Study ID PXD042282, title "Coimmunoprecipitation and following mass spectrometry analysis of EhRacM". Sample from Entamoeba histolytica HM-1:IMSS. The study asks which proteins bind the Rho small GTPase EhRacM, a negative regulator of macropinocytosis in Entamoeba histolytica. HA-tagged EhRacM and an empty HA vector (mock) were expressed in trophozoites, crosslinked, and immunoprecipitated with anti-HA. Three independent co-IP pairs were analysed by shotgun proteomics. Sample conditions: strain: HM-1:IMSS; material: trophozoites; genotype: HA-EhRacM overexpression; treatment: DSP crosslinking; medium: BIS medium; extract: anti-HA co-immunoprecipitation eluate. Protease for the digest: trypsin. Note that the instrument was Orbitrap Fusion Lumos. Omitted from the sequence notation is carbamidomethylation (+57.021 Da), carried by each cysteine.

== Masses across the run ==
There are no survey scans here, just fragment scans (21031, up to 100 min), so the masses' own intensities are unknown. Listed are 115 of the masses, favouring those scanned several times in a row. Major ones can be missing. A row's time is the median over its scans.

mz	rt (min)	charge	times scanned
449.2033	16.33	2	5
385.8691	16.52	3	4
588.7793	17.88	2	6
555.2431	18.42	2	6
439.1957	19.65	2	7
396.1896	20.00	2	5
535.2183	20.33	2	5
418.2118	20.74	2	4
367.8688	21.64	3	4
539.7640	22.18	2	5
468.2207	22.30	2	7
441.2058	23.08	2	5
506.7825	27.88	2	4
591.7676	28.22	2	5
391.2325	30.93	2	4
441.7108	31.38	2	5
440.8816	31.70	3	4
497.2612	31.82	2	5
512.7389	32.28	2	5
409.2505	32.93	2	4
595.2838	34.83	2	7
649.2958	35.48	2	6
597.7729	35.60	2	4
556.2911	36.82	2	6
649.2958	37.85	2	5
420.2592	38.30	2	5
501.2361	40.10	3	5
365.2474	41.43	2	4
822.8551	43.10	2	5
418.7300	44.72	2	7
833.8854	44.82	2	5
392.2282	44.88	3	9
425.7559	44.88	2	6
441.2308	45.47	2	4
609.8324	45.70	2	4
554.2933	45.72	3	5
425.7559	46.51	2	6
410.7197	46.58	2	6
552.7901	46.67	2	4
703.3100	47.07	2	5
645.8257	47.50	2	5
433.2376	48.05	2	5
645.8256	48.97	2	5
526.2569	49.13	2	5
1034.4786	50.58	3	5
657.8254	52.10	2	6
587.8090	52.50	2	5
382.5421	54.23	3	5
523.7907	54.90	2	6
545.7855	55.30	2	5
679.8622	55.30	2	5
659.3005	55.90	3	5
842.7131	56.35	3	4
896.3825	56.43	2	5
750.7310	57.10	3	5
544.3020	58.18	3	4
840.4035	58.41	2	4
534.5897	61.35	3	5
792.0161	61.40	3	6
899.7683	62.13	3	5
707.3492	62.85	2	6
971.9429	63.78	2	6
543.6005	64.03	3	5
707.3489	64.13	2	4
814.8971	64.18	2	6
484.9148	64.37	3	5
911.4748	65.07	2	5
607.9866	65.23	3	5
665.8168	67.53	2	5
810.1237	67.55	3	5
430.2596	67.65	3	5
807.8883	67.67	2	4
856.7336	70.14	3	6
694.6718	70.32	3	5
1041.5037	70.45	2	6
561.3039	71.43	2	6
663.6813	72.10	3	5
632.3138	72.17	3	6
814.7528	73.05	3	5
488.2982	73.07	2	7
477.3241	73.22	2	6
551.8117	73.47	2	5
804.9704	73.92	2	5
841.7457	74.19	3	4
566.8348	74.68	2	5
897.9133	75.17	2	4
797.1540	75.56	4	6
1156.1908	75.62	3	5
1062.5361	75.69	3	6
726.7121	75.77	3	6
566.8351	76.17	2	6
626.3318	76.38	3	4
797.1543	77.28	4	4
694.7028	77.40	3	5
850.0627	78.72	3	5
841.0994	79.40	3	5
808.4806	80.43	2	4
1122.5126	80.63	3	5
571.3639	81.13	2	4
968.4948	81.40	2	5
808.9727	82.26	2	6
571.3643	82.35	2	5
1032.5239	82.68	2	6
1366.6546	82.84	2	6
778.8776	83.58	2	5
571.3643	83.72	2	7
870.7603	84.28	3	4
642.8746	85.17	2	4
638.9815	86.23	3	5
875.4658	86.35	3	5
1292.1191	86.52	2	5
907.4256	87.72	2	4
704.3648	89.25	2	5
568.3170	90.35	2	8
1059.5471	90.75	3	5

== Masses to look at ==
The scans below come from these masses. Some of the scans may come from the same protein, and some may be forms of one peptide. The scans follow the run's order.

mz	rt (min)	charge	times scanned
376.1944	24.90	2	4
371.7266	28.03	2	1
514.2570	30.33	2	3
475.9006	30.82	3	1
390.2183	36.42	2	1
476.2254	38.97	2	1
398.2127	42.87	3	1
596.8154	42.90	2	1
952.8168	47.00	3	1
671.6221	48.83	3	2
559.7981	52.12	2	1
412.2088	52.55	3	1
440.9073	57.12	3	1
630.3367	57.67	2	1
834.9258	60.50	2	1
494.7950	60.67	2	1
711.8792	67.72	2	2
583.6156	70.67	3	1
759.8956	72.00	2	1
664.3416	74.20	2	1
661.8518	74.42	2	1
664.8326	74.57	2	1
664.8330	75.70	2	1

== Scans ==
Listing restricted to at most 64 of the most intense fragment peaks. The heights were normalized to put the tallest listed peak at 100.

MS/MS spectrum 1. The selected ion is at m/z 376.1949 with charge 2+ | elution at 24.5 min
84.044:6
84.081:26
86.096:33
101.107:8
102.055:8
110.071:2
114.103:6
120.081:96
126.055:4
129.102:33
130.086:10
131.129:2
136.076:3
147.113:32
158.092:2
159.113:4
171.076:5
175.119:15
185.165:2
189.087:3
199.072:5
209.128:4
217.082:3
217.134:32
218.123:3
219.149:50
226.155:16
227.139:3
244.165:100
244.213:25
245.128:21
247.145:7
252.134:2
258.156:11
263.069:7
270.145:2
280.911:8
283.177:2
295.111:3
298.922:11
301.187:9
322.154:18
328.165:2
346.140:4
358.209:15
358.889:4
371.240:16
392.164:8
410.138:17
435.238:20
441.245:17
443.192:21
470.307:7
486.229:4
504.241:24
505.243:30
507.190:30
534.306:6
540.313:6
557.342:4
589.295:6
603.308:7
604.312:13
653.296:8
Candidate sequences:
1. FVM(+15.99)GPGK, probability 95%
Peak labels: K-NH3 immonium at 84.081, K immonium at 101.107, F immonium at 120.081, y1-H2O at 129.102, y1-NH3 at 130.086, y1 at 147.113, a2 at 219.149, b2 at 247.145, y3-H2O at 283.177, y3 at 301.187, y4 at 358.209, y5-CH4SO at 441.245, y5 at 505.243, y6-CH4SO at 540.313, y6 at 604.312

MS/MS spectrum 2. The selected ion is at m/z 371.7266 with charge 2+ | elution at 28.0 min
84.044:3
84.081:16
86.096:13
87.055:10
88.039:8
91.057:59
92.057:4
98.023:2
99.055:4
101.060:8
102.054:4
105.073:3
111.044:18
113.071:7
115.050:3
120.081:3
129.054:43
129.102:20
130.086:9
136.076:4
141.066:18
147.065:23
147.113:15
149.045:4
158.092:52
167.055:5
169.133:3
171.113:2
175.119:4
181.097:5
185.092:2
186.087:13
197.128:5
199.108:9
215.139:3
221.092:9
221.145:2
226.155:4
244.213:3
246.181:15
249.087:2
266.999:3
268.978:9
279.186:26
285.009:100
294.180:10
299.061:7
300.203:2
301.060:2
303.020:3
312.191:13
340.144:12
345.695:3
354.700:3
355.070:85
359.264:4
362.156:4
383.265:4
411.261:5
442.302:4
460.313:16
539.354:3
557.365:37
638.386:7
Candidate sequences:
1. NAPTIVK, probability 99%
Peak labels: K-NH3 immonium at 84.081, L/I immonium at 86.096, a1 at 87.055, y1-H2O at 129.102, y1-NH3 at 130.086, y1 at 147.113, a2 at 158.092, b2 at 186.087, y2 at 246.181, y5++ at 279.186, int. PTI-H2O at 294.180, int. PTI at 312.191, y3 at 359.264, int. PTIV at 411.261, y4-H2O at 442.302, y4 at 460.313, y5-H2O at 539.354, y5 at 557.365

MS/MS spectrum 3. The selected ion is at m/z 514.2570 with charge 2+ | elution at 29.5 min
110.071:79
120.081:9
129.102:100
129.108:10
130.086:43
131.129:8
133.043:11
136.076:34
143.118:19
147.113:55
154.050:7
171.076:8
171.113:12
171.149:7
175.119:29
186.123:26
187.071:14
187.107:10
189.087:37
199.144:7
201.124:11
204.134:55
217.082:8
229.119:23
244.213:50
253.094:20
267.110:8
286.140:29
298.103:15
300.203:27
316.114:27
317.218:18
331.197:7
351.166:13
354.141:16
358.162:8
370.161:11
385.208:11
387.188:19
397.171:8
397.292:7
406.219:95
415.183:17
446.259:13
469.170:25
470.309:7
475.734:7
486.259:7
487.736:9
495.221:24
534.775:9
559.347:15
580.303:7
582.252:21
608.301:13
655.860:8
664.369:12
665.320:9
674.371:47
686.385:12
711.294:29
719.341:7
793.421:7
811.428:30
Candidate sequences:
1. SEHDIELGK, probability 99%
Peak labels: H immonium at 110.071, y1-H2O at 129.102, y1-NH3 at 130.086, int. LG-CO at 143.118, y1 at 147.113, int. LG at 171.113, y2-H2O at 186.123, y2-NH3 at 187.107, a2 at 189.087, int. DI-CO at 201.124, y2 at 204.134, b2 at 217.082, int. DI at 229.119, int. HD at 253.094, int. EH at 267.110, y3 at 317.218, b3 at 354.141, int. DIE at 358.162, y7++ at 406.219, y4 at 446.259, b4 at 469.170, int. EHDI at 495.221, y5 at 559.347, b5 at 582.252, y6 at 674.371, b6 at 711.294, y7-H2O at 793.421, y7 at 811.428

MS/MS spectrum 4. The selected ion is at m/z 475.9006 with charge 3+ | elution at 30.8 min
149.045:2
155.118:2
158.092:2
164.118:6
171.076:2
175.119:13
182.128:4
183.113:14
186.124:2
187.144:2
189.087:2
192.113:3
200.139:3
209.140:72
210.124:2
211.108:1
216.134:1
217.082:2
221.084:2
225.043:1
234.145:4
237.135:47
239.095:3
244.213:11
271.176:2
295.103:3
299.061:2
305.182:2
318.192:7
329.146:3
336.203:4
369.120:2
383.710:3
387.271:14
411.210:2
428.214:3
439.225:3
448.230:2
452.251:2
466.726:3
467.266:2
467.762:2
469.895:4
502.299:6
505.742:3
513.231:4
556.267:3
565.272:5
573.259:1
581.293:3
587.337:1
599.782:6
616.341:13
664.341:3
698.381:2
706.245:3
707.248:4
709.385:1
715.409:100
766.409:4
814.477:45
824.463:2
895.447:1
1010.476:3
Candidate sequences:
1. QVSTDEGKEFASK, probability 90%
Peak labels: a2 at 200.139, b2-H2O at 210.124, b2-NH3 at 211.108, y2-H2O at 216.134, y2 at 234.145, y3 at 305.182, y7++ at 383.710, y8-H2O++ at 439.225, y8++ at 448.230, y4 at 452.251, prec-H2O+++ at 469.895, y9++ at 505.742, b5-H2O at 513.231, y10++ at 556.267, y5 at 581.293, y11++ at 599.782, y6 at 709.385, y7 at 766.409, y8 at 895.447, y9 at 1010.476
Further peaks fit a co-eluting peptide: HVVNDVIR (2+, m/z 476.27): y1 at 175.119, b2 at 237.135, b3 at 336.203, y3 at 387.271, y4 at 502.299, b5 at 565.272, y5 at 616.341, b6 at 664.341, y6 at 715.409, y7 at 814.477

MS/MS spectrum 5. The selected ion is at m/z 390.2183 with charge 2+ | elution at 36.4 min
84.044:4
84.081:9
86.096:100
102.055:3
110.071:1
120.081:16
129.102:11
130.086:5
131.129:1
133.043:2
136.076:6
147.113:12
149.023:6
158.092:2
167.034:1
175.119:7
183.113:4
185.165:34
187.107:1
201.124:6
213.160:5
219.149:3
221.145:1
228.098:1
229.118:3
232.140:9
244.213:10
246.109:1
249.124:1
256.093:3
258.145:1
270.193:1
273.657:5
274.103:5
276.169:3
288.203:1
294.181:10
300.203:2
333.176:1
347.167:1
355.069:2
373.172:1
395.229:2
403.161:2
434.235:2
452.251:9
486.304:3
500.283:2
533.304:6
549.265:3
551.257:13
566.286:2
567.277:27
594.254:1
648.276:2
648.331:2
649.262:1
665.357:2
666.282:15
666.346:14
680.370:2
Candidate sequences:
1. LVDGTFK, probability 99%
Peak labels: K-NH3 immonium at 84.081, L/I immonium at 86.096, F immonium at 120.081, y1-H2O at 129.102, y1-NH3 at 130.086, y1 at 147.113, a2 at 185.165, b2 at 213.160, int. TF at 249.124, int. DGT-H2O at 256.093, int. DGT at 274.103, y2-H2O at 276.169, y2 at 294.181, int. VDGT at 373.172, y3 at 395.229, y4 at 452.251, y5-H2O at 549.265, y5 at 567.277, y6-H2O at 648.331, y6 at 666.346

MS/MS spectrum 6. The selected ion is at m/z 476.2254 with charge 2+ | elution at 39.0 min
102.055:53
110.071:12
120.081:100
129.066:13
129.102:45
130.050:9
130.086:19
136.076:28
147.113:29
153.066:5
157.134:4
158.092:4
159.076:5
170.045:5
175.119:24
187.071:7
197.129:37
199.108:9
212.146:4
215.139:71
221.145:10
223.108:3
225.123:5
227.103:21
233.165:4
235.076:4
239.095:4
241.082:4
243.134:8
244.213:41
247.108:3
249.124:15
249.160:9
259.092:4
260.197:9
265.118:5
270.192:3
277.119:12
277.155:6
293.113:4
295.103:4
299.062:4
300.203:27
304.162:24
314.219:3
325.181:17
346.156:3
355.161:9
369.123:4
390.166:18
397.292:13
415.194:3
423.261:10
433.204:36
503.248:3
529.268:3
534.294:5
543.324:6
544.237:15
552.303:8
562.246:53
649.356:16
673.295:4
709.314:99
Candidate sequences:
1. EIFEEER, probability 99%
Peak labels: a1 at 102.055, F immonium at 120.081, y1-NH3 at 158.092, y1 at 175.119, a2 at 215.139, b2-H2O at 225.123, int. EE-H2O at 241.082, b2 at 243.134, int. FE-CO at 249.124, int. EE at 259.092, int. FE at 277.119, y2 at 304.162, y5-H2O++ at 346.156, y5++ at 355.161, y3-H2O at 415.194, y3 at 433.204, y4-H2O at 544.237, y4 at 562.246, y5 at 709.314

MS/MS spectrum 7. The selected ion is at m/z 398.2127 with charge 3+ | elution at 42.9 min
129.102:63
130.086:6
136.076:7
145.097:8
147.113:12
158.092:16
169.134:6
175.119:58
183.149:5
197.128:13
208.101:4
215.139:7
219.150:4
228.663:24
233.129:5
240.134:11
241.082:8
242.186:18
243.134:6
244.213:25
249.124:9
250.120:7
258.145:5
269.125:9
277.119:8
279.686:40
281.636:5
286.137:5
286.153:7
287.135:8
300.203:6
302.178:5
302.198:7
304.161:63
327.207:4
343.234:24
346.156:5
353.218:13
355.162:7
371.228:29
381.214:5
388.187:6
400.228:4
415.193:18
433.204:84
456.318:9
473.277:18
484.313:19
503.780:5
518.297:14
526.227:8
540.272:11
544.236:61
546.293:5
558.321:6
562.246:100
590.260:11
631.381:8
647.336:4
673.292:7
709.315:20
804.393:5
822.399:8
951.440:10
Against scan 6, this peptide measures about 241.18 Da heavier. Recurring here: scan 6's y1, y2, y3, y4, y5 and y5++. Shifted by that mass: that scan's b2 to 484.313 (b4 here).
Candidate sequences:
1. LKEIFEEER, probability 99%
Peak labels: y1-NH3 at 158.092, y1 at 175.119, y3-H2O++ at 208.101, int. EI-CO at 215.139, int. KE-H2O at 240.134, b2 at 242.186, int. EI at 243.134, int. FE-CO at 249.124, int. KE at 258.145, int. FE at 277.119, y2-H2O at 286.153, y2-NH3 at 287.135, y2 at 304.161, a3 at 343.234, y5-H2O++ at 346.156, b3-H2O at 353.218, y5++ at 355.162, b3 at 371.228, y3-H2O at 415.193, y3 at 433.204, a4 at 456.318, b4 at 484.313, int. KEIF at 518.297, y8++ at 540.272, y4-H2O at 544.236, y4 at 562.246, b5 at 631.381, y5 at 709.315, y6-H2O at 804.393, y6 at 822.399, y7 at 951.440

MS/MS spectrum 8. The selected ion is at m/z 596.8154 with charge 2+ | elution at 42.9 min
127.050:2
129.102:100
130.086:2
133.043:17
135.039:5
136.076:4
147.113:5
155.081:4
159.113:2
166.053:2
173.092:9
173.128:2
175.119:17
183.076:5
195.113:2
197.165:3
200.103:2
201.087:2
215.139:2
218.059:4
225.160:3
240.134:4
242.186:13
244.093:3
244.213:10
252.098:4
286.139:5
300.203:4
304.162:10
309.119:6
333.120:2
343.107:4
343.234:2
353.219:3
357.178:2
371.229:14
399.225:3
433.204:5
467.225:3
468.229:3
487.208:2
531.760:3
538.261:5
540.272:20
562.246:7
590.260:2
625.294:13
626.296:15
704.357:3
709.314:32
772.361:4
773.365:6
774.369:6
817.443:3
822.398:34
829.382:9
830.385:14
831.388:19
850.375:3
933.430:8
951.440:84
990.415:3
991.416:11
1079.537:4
The same neutral mass as scan 7, at another charge and at about the same time. Recurring here: scan 7's y1, y2, y3, y4, y5, y6, y7 and y8++.
Candidate sequences:
1. LKEIFEEER, probability 99%
Peak labels: y1 at 175.119, b2-NH3 at 225.160, b2 at 242.186, y2 at 304.162, a3 at 343.234, b3-H2O at 353.219, b3 at 371.229, y3 at 433.204, y8-NH3++ at 531.760, y8++ at 540.272, y4 at 562.246, y5 at 709.314, y6 at 822.398, y7-H2O at 933.430, y7 at 951.440, y8 at 1079.537
Further peaks fit a co-eluting peptide: EACGFSAYER (2+, m/z 595.25): b2 at 201.087, y3 at 467.225, y4 at 538.261, y5 at 625.294, y6 at 772.361, y7 at 829.382

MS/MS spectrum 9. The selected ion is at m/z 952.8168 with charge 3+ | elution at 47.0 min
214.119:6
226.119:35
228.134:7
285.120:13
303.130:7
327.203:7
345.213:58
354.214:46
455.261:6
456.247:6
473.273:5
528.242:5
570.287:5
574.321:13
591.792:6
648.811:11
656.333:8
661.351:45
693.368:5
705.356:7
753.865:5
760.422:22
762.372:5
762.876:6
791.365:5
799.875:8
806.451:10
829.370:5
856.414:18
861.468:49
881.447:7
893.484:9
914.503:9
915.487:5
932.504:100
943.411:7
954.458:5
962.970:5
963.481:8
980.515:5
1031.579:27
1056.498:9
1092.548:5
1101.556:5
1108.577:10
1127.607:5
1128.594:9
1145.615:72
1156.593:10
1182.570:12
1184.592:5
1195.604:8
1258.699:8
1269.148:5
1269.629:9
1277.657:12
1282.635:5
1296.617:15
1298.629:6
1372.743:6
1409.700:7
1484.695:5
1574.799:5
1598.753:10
Candidate sequences:
1. SSQPQKPQGGLSSSDNINVATVSTQPTK, probability 99%
Peak labels: int. NV at 214.119, int. QP at 226.119, y4-H2O++ at 228.134, b3-H2O at 285.120, b3 at 303.130, y3-H2O at 327.203, y3 at 345.213, int. PQK at 354.214, y4-H2O at 455.261, y4-NH3 at 456.247, y4 at 473.273, b5 at 528.242, y5 at 574.321, b6 at 656.333, y6 at 661.351, y7 at 760.422, b16-NH3++ at 791.365, b16++ at 799.875, b17++ at 856.414, y8 at 861.468, b8 at 881.447, y9-H2O at 914.503, y9-NH3 at 915.487, y9 at 932.504, b19-NH3++ at 954.458, b19++ at 962.970, y10 at 1031.579, y22-NH3++ at 1092.548, b11 at 1108.577, y11-H2O at 1127.607, y11-NH3 at 1128.594, y11 at 1145.615, y23-NH3++ at 1156.593, b12 at 1195.604, y12 at 1258.699, y25-NH3++ at 1269.148, y25++ at 1277.657, b13 at 1282.635, b26-NH3++ at 1296.617, y13 at 1372.743, b15 at 1484.695, y15 at 1574.799, b16 at 1598.753

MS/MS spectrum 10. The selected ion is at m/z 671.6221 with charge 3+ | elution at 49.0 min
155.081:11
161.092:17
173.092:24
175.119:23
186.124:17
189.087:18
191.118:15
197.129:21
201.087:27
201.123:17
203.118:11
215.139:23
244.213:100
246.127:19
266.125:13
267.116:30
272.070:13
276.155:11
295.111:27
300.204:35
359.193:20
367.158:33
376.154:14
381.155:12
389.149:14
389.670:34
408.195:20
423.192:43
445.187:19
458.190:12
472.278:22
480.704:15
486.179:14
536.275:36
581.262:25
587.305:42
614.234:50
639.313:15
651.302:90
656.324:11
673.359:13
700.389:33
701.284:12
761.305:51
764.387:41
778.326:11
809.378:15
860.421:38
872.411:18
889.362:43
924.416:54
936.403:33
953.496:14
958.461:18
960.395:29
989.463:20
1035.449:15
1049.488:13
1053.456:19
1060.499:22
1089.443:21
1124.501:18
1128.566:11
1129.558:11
Candidate sequences:
1. STCHQFQAECIDIM(+15.99)EK, probability 99%
Peak labels: a2 at 161.092, b2 at 189.087, y2 at 276.155, y3-CH4SO at 359.193, int. DIM(+15.99) at 376.154, b6++ at 381.155, int. CID at 389.149, y3 at 423.192, b7++ at 445.187, y4-CH4SO at 472.278, b8++ at 480.704, b4 at 486.179, y4 at 536.275, y5-CH4SO at 587.305, b5 at 614.234, y5 at 651.302, y6-CH4SO at 700.389, b6 at 761.305, y6 at 764.387, y7-CH4SO at 860.421, b7 at 889.362, y7 at 924.416, b8 at 960.395, y8-CH4SO at 989.463, y8-H2O at 1035.449, y8 at 1053.456, y9-CH4SO at 1060.499, b9 at 1089.443, y9 at 1124.501

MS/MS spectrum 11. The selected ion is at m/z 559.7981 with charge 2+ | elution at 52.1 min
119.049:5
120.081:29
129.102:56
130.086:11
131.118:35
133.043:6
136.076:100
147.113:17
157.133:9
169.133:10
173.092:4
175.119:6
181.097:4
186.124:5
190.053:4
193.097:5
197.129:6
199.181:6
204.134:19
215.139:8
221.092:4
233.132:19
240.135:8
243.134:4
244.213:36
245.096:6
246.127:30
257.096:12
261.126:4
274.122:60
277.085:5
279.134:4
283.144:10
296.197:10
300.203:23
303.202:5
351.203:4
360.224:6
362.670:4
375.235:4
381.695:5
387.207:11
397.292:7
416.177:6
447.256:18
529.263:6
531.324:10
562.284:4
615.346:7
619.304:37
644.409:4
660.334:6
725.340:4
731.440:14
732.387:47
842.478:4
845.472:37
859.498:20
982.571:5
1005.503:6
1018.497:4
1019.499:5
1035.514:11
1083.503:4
Candidate sequences:
1. LCIIGDSGVGK, probability 99%
Peak labels: y1-H2O at 129.102, y1-NH3 at 130.086, C(cam) immonium at 133.043, y1 at 147.113, y2-H2O at 186.124, y2 at 204.134, a2 at 246.127, b2 at 274.122, y3 at 303.202, y4 at 360.224, b3 at 387.207, y5 at 447.256, y6 at 562.284, y7 at 619.304, y8 at 732.387, y9 at 845.472, y10 at 1005.503

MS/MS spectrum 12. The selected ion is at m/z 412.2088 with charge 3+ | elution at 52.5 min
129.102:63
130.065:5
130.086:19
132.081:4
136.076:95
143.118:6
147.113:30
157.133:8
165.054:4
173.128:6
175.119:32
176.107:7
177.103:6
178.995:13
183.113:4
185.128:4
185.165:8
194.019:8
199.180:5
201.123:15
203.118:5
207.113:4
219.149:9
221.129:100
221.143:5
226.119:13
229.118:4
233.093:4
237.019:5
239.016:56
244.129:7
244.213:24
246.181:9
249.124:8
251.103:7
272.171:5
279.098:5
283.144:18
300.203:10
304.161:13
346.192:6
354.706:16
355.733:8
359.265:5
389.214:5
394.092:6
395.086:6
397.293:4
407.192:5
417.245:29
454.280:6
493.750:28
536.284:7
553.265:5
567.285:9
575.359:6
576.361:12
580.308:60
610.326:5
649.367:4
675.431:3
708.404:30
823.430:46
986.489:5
Candidate sequences:
1. TFYDKYIER, probability 99%
Peak labels: Y immonium at 136.076, y1 at 175.119, a2 at 221.129, int. DK at 244.129, b2 at 249.124, int. YD-CO at 251.103, int. YD at 279.098, y2 at 304.161, y5-NH3++ at 346.192, y5++ at 354.706, int. YDK at 407.192, y3 at 417.245, y7++ at 493.750, y8++ at 567.285, y4 at 580.308, y5 at 708.404, y6 at 823.430, y7 at 986.489

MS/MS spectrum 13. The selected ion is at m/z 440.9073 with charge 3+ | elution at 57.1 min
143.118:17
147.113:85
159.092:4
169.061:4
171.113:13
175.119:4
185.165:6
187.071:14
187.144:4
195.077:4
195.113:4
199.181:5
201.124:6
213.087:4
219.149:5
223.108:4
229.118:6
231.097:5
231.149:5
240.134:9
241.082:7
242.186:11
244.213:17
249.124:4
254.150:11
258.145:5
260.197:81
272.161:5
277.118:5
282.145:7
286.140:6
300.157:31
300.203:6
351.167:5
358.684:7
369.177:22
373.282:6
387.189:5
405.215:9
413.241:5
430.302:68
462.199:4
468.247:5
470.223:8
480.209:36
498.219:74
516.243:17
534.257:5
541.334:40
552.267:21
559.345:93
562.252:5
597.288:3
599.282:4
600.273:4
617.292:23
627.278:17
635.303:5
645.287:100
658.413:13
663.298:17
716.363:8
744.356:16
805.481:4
Candidate sequences:
1. EEKEFVEGILK, probability 99%
Peak labels: int. GI-CO at 143.118, y1 at 147.113, int. EG-H2O at 169.061, int. GI at 171.113, int. EG at 187.071, y3++ at 187.144, int. VE-CO at 201.124, int. VE at 229.118, a2 at 231.097, int. EK-H2O at 240.134, b2-H2O at 241.082, y2-H2O at 242.186, int. EF-CO at 249.124, int. EK at 258.145, y2 at 260.197, int. EF at 277.118, int. EGI-H2O at 282.145, int. VEG at 286.140, int. EGI at 300.157, b3-H2O at 369.177, y3 at 373.282, b3 at 387.189, int. KEF at 405.215, int. EGIL at 413.241, y4 at 430.302, b4-H2O at 498.219, int. EKEF at 534.257, y5-H2O at 541.334, y5 at 559.345, a5 at 635.303, b5-H2O at 645.287, y6 at 658.413, b5 at 663.298, b6-H2O at 744.356, y7 at 805.481

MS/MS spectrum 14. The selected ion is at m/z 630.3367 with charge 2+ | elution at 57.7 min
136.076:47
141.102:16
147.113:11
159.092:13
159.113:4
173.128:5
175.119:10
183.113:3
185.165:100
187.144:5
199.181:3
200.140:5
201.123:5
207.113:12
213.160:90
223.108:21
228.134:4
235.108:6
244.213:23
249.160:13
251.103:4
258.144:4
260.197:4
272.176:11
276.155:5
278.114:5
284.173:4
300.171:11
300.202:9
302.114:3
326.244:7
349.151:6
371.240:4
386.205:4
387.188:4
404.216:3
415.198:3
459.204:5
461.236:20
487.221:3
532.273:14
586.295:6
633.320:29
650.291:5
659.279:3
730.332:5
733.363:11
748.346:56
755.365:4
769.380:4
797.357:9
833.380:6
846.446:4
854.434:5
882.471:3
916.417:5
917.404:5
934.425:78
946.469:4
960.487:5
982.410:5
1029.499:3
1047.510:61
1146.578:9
Candidate sequences:
1. IVIWDTAGQEK, probability 99%
Peak labels: y1 at 147.113, W immonium at 159.092, a2 at 185.165, b2 at 213.160, y2-H2O at 258.144, int. IW-CO at 272.176, y2 at 276.155, int. IW at 300.171, int. WD at 302.114, b3 at 326.244, y3-H2O at 386.205, y3-NH3 at 387.188, y3 at 404.216, int. IWD at 415.198, y8-NH3++ at 459.204, y4 at 461.236, y5 at 532.273, y6 at 633.320, y7-H2O at 730.332, y7 at 748.346, y8-H2O at 916.417, y8-NH3 at 917.404, y8 at 934.425, y9-H2O at 1029.499, y9 at 1047.510, y10 at 1146.578

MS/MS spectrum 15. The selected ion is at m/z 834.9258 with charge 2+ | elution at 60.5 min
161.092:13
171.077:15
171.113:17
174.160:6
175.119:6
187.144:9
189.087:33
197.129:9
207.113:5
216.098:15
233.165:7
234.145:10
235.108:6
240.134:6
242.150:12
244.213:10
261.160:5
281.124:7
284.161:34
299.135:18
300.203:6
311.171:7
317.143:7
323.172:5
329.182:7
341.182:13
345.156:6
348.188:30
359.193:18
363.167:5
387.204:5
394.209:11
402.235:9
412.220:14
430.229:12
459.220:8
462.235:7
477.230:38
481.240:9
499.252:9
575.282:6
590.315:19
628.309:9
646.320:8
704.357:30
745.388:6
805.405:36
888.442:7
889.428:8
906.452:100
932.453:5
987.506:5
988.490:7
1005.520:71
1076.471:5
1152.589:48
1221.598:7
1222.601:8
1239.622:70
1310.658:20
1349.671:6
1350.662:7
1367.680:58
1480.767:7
Candidate sequences:
1. STIGASFVTTNIENSK, probability 99%
Peak labels: a2 at 161.092, b2-H2O at 171.077, int. IG at 171.113, b2 at 189.087, int. SF-CO at 207.113, int. TN at 216.098, y2 at 234.145, int. SF at 235.108, int. IGA at 242.150, b3-H2O at 284.161, int. TTN-H2O at 299.135, int. TNI-H2O at 311.171, int. TTN at 317.143, int. TNI at 329.182, b4-H2O at 341.182, y3 at 348.188, b4 at 359.193, int. GASF at 363.167, a5 at 402.235, b5-H2O at 412.220, b5 at 430.229, y4-H2O at 459.220, y4 at 477.230, b6-H2O at 499.252, y5 at 590.315, b7-H2O at 646.320, y6 at 704.357, b8-H2O at 745.388, y7 at 805.405, y8-H2O at 888.442, y8-NH3 at 889.428, y8 at 906.452, y9-H2O at 987.506, y9-NH3 at 988.490, y9 at 1005.520, y10 at 1152.589, y11-NH3 at 1222.601, y11 at 1239.622, y12 at 1310.658, y13-H2O at 1349.671, y13-NH3 at 1350.662, y13 at 1367.680, y14 at 1480.767

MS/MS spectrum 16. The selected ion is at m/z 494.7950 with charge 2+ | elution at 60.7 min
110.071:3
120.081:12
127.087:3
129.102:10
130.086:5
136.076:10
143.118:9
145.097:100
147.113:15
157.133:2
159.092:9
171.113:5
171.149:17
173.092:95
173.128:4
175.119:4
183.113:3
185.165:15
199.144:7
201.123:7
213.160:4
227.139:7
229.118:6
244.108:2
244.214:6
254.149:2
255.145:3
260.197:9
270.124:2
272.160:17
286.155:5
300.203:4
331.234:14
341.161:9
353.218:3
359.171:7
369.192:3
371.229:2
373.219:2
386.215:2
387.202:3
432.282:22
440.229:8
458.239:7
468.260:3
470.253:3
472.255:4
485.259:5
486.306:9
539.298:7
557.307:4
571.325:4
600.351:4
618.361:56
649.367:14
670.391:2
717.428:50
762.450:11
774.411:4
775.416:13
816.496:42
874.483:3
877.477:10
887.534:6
Candidate sequences:
1. TAVVWTALK, probability 99%
Peak labels: y1-H2O at 129.102, y1-NH3 at 130.086, int. AV-CO at 143.118, a2 at 145.097, y1 at 147.113, W immonium at 159.092, int. AV at 171.113, int. VV-CO at 171.149, b2 at 173.092, int. VV at 199.144, b3-H2O at 254.149, y2 at 260.197, b3 at 272.160, int. VW at 286.155, y3 at 331.234, int. WTA-H2O at 341.161, b4-H2O at 353.218, int. WTA at 359.171, int. VWT-H2O at 369.192, b4 at 371.229, int. VWT at 387.202, y4 at 432.282, int. VWTA at 458.239, int. WTAL at 472.255, b5-H2O at 539.298, b5 at 557.307, y5-H2O at 600.351, y5 at 618.361, y6 at 717.428, y7 at 816.496, y8 at 887.534
Further peaks fit a co-eluting peptide: IDLYLTPR (2+, m/z 495.79): y1 at 175.119, b2 at 229.118, y3 at 373.219, y4 at 486.306, y5 at 649.367, y6 at 762.450, y7 at 877.477

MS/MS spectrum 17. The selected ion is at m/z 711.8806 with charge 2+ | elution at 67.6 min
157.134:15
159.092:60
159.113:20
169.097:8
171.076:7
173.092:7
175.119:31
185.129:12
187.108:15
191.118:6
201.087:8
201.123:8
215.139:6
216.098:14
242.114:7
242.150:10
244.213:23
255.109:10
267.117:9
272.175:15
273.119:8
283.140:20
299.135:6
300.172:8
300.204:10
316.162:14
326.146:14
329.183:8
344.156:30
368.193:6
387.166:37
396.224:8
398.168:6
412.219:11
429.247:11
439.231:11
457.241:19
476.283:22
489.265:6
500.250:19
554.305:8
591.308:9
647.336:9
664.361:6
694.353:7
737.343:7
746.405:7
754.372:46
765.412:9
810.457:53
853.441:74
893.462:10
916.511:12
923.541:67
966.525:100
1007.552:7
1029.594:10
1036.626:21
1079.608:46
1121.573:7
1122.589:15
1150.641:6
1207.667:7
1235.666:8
Candidate sequences:
1. GASGAIIVYDITSR, probability 99%
Peak labels: int. AI-CO at 157.134, y1 at 175.119, int. AI at 185.129, int. IT at 215.139, b3 at 216.098, int. GAI at 242.150, b4-H2O at 255.109, b4 at 273.119, a5 at 316.162, b5-H2O at 326.146, int. SGAI at 329.183, b5 at 344.156, a6 at 429.247, b6-H2O at 439.231, b6 at 457.241, y4 at 476.283, y5 at 591.308, y6-NH3 at 737.343, y6 at 754.372, y7 at 853.441, y8 at 966.525, y9 at 1079.608, y10 at 1150.641, y11 at 1207.667

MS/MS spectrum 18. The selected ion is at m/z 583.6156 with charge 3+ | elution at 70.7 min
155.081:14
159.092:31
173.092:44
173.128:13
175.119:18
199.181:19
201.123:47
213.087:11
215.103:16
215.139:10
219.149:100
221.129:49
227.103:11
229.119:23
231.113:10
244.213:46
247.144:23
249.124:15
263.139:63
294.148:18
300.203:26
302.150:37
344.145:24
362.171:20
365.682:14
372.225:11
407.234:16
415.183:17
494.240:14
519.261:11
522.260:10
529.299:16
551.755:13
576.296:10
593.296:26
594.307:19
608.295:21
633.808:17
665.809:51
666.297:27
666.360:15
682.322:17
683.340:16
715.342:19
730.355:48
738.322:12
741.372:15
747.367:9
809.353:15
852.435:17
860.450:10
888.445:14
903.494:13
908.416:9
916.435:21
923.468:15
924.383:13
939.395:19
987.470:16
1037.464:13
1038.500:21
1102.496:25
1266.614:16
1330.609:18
Candidate sequences:
1. ATFVDLDAWHADLM(+15.99)K, probability 99%
Peak labels: b2-H2O at 155.081, W immonium at 159.092, b2 at 173.092, y2 at 294.148, b3-H2O at 302.150, int. DLD at 344.145, int. FVD at 362.171, y6++ at 365.682, y3 at 407.234, int. DLDA at 415.183, y8++ at 494.240, y4 at 522.260, y5-CH4SO at 529.299, y9++ at 551.755, y10-CH4SO++ at 576.296, y5 at 593.296, y10++ at 608.295, y11-CH4SO++ at 633.808, y11++ at 665.809, y6-CH4SO at 666.360, y12-CH4SO++ at 683.340, y12++ at 715.342, y6 at 730.355, y7-CH4SO at 852.435, y7 at 916.435, y8-CH4SO at 923.468, y8 at 987.470, y9-CH4SO at 1038.500, y9 at 1102.496, y11-CH4SO at 1266.614, y11 at 1330.609

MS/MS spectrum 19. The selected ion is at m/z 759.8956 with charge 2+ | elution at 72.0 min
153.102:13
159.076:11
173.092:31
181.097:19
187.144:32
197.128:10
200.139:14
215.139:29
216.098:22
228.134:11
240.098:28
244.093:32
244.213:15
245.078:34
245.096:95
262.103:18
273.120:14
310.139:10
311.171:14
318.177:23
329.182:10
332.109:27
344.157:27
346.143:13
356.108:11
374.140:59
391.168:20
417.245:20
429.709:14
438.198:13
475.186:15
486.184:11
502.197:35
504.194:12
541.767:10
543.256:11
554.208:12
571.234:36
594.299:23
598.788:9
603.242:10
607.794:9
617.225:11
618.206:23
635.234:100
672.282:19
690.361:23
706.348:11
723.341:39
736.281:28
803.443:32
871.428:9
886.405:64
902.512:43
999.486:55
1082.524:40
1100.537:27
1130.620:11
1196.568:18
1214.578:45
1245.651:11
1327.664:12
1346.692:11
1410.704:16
Candidate sequences:
1. TATDDIVLCIVGNK, probability 90%
Peak labels: b2 at 173.092, y3 at 318.177, y4 at 417.245, b5-H2O at 486.184, b5 at 504.194, y6 at 690.361, y7 at 803.443, y8 at 902.512, y10 at 1130.620, y11 at 1245.651, y12 at 1346.692
Further peaks fit a co-eluting peptide: ASNAIHEYLTNLTITPM(+15.99)EQD (3+, m/z 759.70): b2 at 159.076, y2 at 262.103, b3 at 273.120, b4 at 344.157, b6 at 594.299, y5 at 635.234, b7 at 723.341, y6 at 736.281, b8 at 886.405, b9 at 999.486, b10 at 1100.537, b11 at 1214.578, b12 at 1327.664

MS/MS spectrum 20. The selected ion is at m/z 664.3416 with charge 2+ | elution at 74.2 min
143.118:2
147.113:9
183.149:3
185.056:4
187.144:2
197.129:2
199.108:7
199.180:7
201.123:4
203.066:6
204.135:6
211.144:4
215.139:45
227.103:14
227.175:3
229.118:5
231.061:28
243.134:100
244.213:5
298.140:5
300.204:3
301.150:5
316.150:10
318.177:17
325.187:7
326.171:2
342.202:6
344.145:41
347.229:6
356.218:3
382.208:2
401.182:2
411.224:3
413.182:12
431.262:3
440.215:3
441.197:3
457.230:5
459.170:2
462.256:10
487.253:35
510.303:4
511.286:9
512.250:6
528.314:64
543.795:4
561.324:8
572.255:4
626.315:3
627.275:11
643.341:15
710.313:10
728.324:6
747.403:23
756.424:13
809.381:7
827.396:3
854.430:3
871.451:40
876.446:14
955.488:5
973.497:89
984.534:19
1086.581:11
Candidate sequences:
1. DDLLDIDPLNGK, probability 99%
Peak labels: y1 at 147.113, a2 at 203.066, y2 at 204.135, b2 at 231.061, y3-NH3 at 301.150, a3 at 316.150, y3 at 318.177, int. PLN at 325.187, int. IDP at 326.171, int. DLL at 342.202, b3 at 344.145, int. PLNG at 382.208, y4 at 431.262, int. DPLN at 440.215, int. DIDP at 441.197, b4 at 457.230, y5-NH3 at 511.286, y5 at 528.314, b5 at 572.255, y6-NH3 at 626.315, y6 at 643.341, y7 at 756.424, y8-NH3 at 854.430, y8 at 871.451, y9 at 984.534
Further peaks fit a co-eluting peptide: LEIPEWVDTVK (2+, m/z 664.86): b2 at 243.134, y3 at 347.229, b3 at 356.218, y4 at 462.256, y5 at 561.324, y6 at 747.403, y7 at 876.446, y8 at 973.497, y9 at 1086.581

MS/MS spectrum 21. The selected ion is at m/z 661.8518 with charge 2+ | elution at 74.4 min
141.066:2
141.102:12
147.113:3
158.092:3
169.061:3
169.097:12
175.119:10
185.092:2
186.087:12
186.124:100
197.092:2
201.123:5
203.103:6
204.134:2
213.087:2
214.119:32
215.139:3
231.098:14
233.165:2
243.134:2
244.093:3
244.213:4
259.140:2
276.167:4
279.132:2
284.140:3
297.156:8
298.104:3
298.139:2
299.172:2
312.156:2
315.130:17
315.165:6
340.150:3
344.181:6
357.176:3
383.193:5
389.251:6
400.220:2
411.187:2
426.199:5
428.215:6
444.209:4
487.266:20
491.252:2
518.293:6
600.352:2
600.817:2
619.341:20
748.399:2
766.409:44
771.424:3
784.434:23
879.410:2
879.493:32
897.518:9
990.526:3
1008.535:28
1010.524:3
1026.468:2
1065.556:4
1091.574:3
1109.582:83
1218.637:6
Candidate sequences:
1. NVTELFTEITR, probability 99%
Peak labels: y1-NH3 at 158.092, y1 at 175.119, a2 at 186.124, b2-NH3 at 197.092, int. VT at 201.123, int. TE-CO at 203.103, int. TE-H2O at 213.087, b2 at 214.119, int. IT at 215.139, int. TE at 231.098, int. EL at 243.134, y2-NH3 at 259.140, y2 at 276.167, b3-H2O at 297.156, b3-NH3 at 298.139, b3 at 315.165, int. TEL at 344.181, y3 at 389.251, b4-H2O at 426.199, b4 at 444.209, int. TELF at 491.252, y4 at 518.293, y5 at 619.341, y6-H2O at 748.399, y6 at 766.409, y7 at 879.493, y8-H2O at 990.526, y8 at 1008.535, y9-H2O at 1091.574, y9 at 1109.582

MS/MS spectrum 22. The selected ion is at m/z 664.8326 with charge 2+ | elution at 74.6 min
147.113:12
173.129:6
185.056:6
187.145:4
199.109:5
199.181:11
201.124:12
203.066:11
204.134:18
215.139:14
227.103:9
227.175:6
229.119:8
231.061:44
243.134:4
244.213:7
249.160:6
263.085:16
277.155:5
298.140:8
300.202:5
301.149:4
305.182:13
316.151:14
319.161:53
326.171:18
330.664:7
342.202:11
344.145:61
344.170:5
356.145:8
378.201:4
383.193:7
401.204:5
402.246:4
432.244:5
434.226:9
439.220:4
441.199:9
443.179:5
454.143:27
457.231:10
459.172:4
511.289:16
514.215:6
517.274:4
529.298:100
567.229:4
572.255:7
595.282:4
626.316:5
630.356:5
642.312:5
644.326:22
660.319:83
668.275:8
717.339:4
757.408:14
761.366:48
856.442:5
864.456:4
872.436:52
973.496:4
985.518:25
Compared with scan 20, this peptide measures about 0.98 Da heavier. The peaks in common include scan 20's b2, b3, b4, b5, y1 and y2. Moved by the same mass: scan 20's y3 to 319.161, y4 to 432.244, y5 to 529.298, y6 to 644.326, y7 to 757.408.
Candidate sequences:
1. DDLLDIDPLN(+0.98)GK, probability 99%
Peak labels: y1 at 147.113, int. LL-CO at 199.181, int. DL-CO at 201.124, a2 at 203.066, y2 at 204.134, int. LL at 227.175, int. DL at 229.119, b2 at 231.061, y3-H2O at 301.149, a3 at 316.151, y3 at 319.161, int. IDP at 326.171, int. DLL at 342.202, b3 at 344.145, int. PLN(+0.98)G at 383.193, y4 at 432.244, b4-H2O at 439.220, int. DIDP at 441.199, b4 at 457.231, y5 at 529.298, b5 at 572.255, y6-H2O at 626.316, y6 at 644.326, y7 at 757.408, y8 at 872.436, y9 at 985.518

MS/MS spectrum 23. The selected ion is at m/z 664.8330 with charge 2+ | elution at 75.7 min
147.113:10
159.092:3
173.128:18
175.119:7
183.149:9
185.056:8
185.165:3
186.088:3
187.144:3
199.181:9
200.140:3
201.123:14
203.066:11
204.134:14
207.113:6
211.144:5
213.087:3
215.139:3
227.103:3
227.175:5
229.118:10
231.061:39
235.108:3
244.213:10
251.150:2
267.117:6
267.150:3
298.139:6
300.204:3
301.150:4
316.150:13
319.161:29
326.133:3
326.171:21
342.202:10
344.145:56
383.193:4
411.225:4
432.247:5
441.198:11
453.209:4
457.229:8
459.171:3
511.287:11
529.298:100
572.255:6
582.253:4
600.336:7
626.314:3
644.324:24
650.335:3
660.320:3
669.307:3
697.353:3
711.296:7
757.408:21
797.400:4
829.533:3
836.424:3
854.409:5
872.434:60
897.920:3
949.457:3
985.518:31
Same precursor as scan 22. Recurring here: that scan's y2, y3, y4, y5, y6, y7, y8 and y9.
Candidate sequences:
1. DDLLDIDPLN(+0.98)GK, probability 99%
Peak labels: y1 at 147.113, int. PL-CO at 183.149, int. LL-CO at 199.181, int. DL-CO at 201.123, a2 at 203.066, y2 at 204.134, int. PL at 211.144, int. DP at 213.087, int. LL at 227.175, int. DL at 229.118, b2 at 231.061, y3-H2O at 301.150, a3 at 316.150, y3 at 319.161, b3-H2O at 326.133, int. IDP at 326.171, int. DLL at 342.202, b3 at 344.145, int. PLN(+0.98)G at 383.193, y4 at 432.247, int. DIDP at 441.198, b4 at 457.229, y5 at 529.298, b5 at 572.255, y6-H2O at 626.314, y6 at 644.324, y7 at 757.408, y8 at 872.434, y9 at 985.518

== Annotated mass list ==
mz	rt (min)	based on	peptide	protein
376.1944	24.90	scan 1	FVM(+15.99)GPGK	Geranylgeranyl pyrophosphate synthase, putative (C4M111)
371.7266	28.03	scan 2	NAPTIVK	Geranylgeranyl pyrophosphate synthase, putative (C4M111)
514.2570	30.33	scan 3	SEHDIELGK	Geranylgeranyl pyrophosphate synthase, putative (C4M111)
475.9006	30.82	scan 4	QVSTDEGKEFASK	Rab family GTPase (A0A8U0WP66)
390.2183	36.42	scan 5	LVDGTFK	Rab family GTPase (A0A8U0WP66)
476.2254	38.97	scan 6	EIFEEER	Geranylgeranyl pyrophosphate synthase, putative (C4M111)
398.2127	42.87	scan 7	LKEIFEEER	Geranylgeranyl pyrophosphate synthase, putative (C4M111)
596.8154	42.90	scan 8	LKEIFEEER	Geranylgeranyl pyrophosphate synthase, putative (C4M111)
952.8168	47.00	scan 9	SSQPQKPQGGLSSSDNINVATVSTQPTK	Rab family GTPase (A0A8U0WP66)
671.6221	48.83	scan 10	STCHQFQAECIDIM(+15.99)EK	Geranylgeranyl pyrophosphate synthase, putative (C4M111)
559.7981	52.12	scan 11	LCIIGDSGVGK	Rab family GTPase (A0A8U0WP66)
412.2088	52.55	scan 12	TFYDKYIER	Geranylgeranyl pyrophosphate synthase, putative (C4M111)
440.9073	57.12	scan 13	EEKEFVEGILK	Geranylgeranyl pyrophosphate synthase, putative (C4M111)
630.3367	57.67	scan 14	IVIWDTAGQEK	Rab family GTPase (A0A8U0WP66)
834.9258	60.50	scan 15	STIGASFVTTNIENSK	Rab family GTPase (A0A8U0WP66)
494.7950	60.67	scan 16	TAVVWTALK	Geranylgeranyl pyrophosphate synthase, putative (C4M111)
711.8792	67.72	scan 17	GASGAIIVYDITSR	Rab family GTPase (A0A8U0WP66)
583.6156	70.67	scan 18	ATFVDLDAWHADLM(+15.99)K	Rab family GTPase (A0A8U0WP66)
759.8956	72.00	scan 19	TATDDIVLCIVGNK	Rab family GTPase (A0A8U0WP66)
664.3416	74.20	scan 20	DDLLDIDPLNGK	Geranylgeranyl pyrophosphate synthase, putative (C4M111)
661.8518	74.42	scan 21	NVTELFTEITR	Rab family GTPase (A0A8U0WP66)
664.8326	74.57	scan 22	DDLLDIDPLN(+0.98)GK	Geranylgeranyl pyrophosphate synthase, putative (C4M111)
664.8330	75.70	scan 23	DDLLDIDPLN(+0.98)GK	Geranylgeranyl pyrophosphate synthase, putative (C4M111)

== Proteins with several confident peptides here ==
- Scans 1, 2, 3, 6, 7, 8, 10, 12, 13, 16, 20, 22 and 23: 10 peptides of Geranylgeranyl pyrophosphate synthase, putative (EHI_105060, C4M111). These scans cover residues 12-20, 23-45, 98-113, 213-221, 235-246, 260-268 and 275-285 of its 349 residues.
- Scans 4, 5, 9, 11, 14, 15, 17, 18, 19 and 21: 10 peptides of Rab family GTPase (EHI_117960, A0A8U0WP66). These scans cover residues 8-18, 25-31, 36-62, 73-115, 123-135, 150-160 and 164-191 of its 196 residues.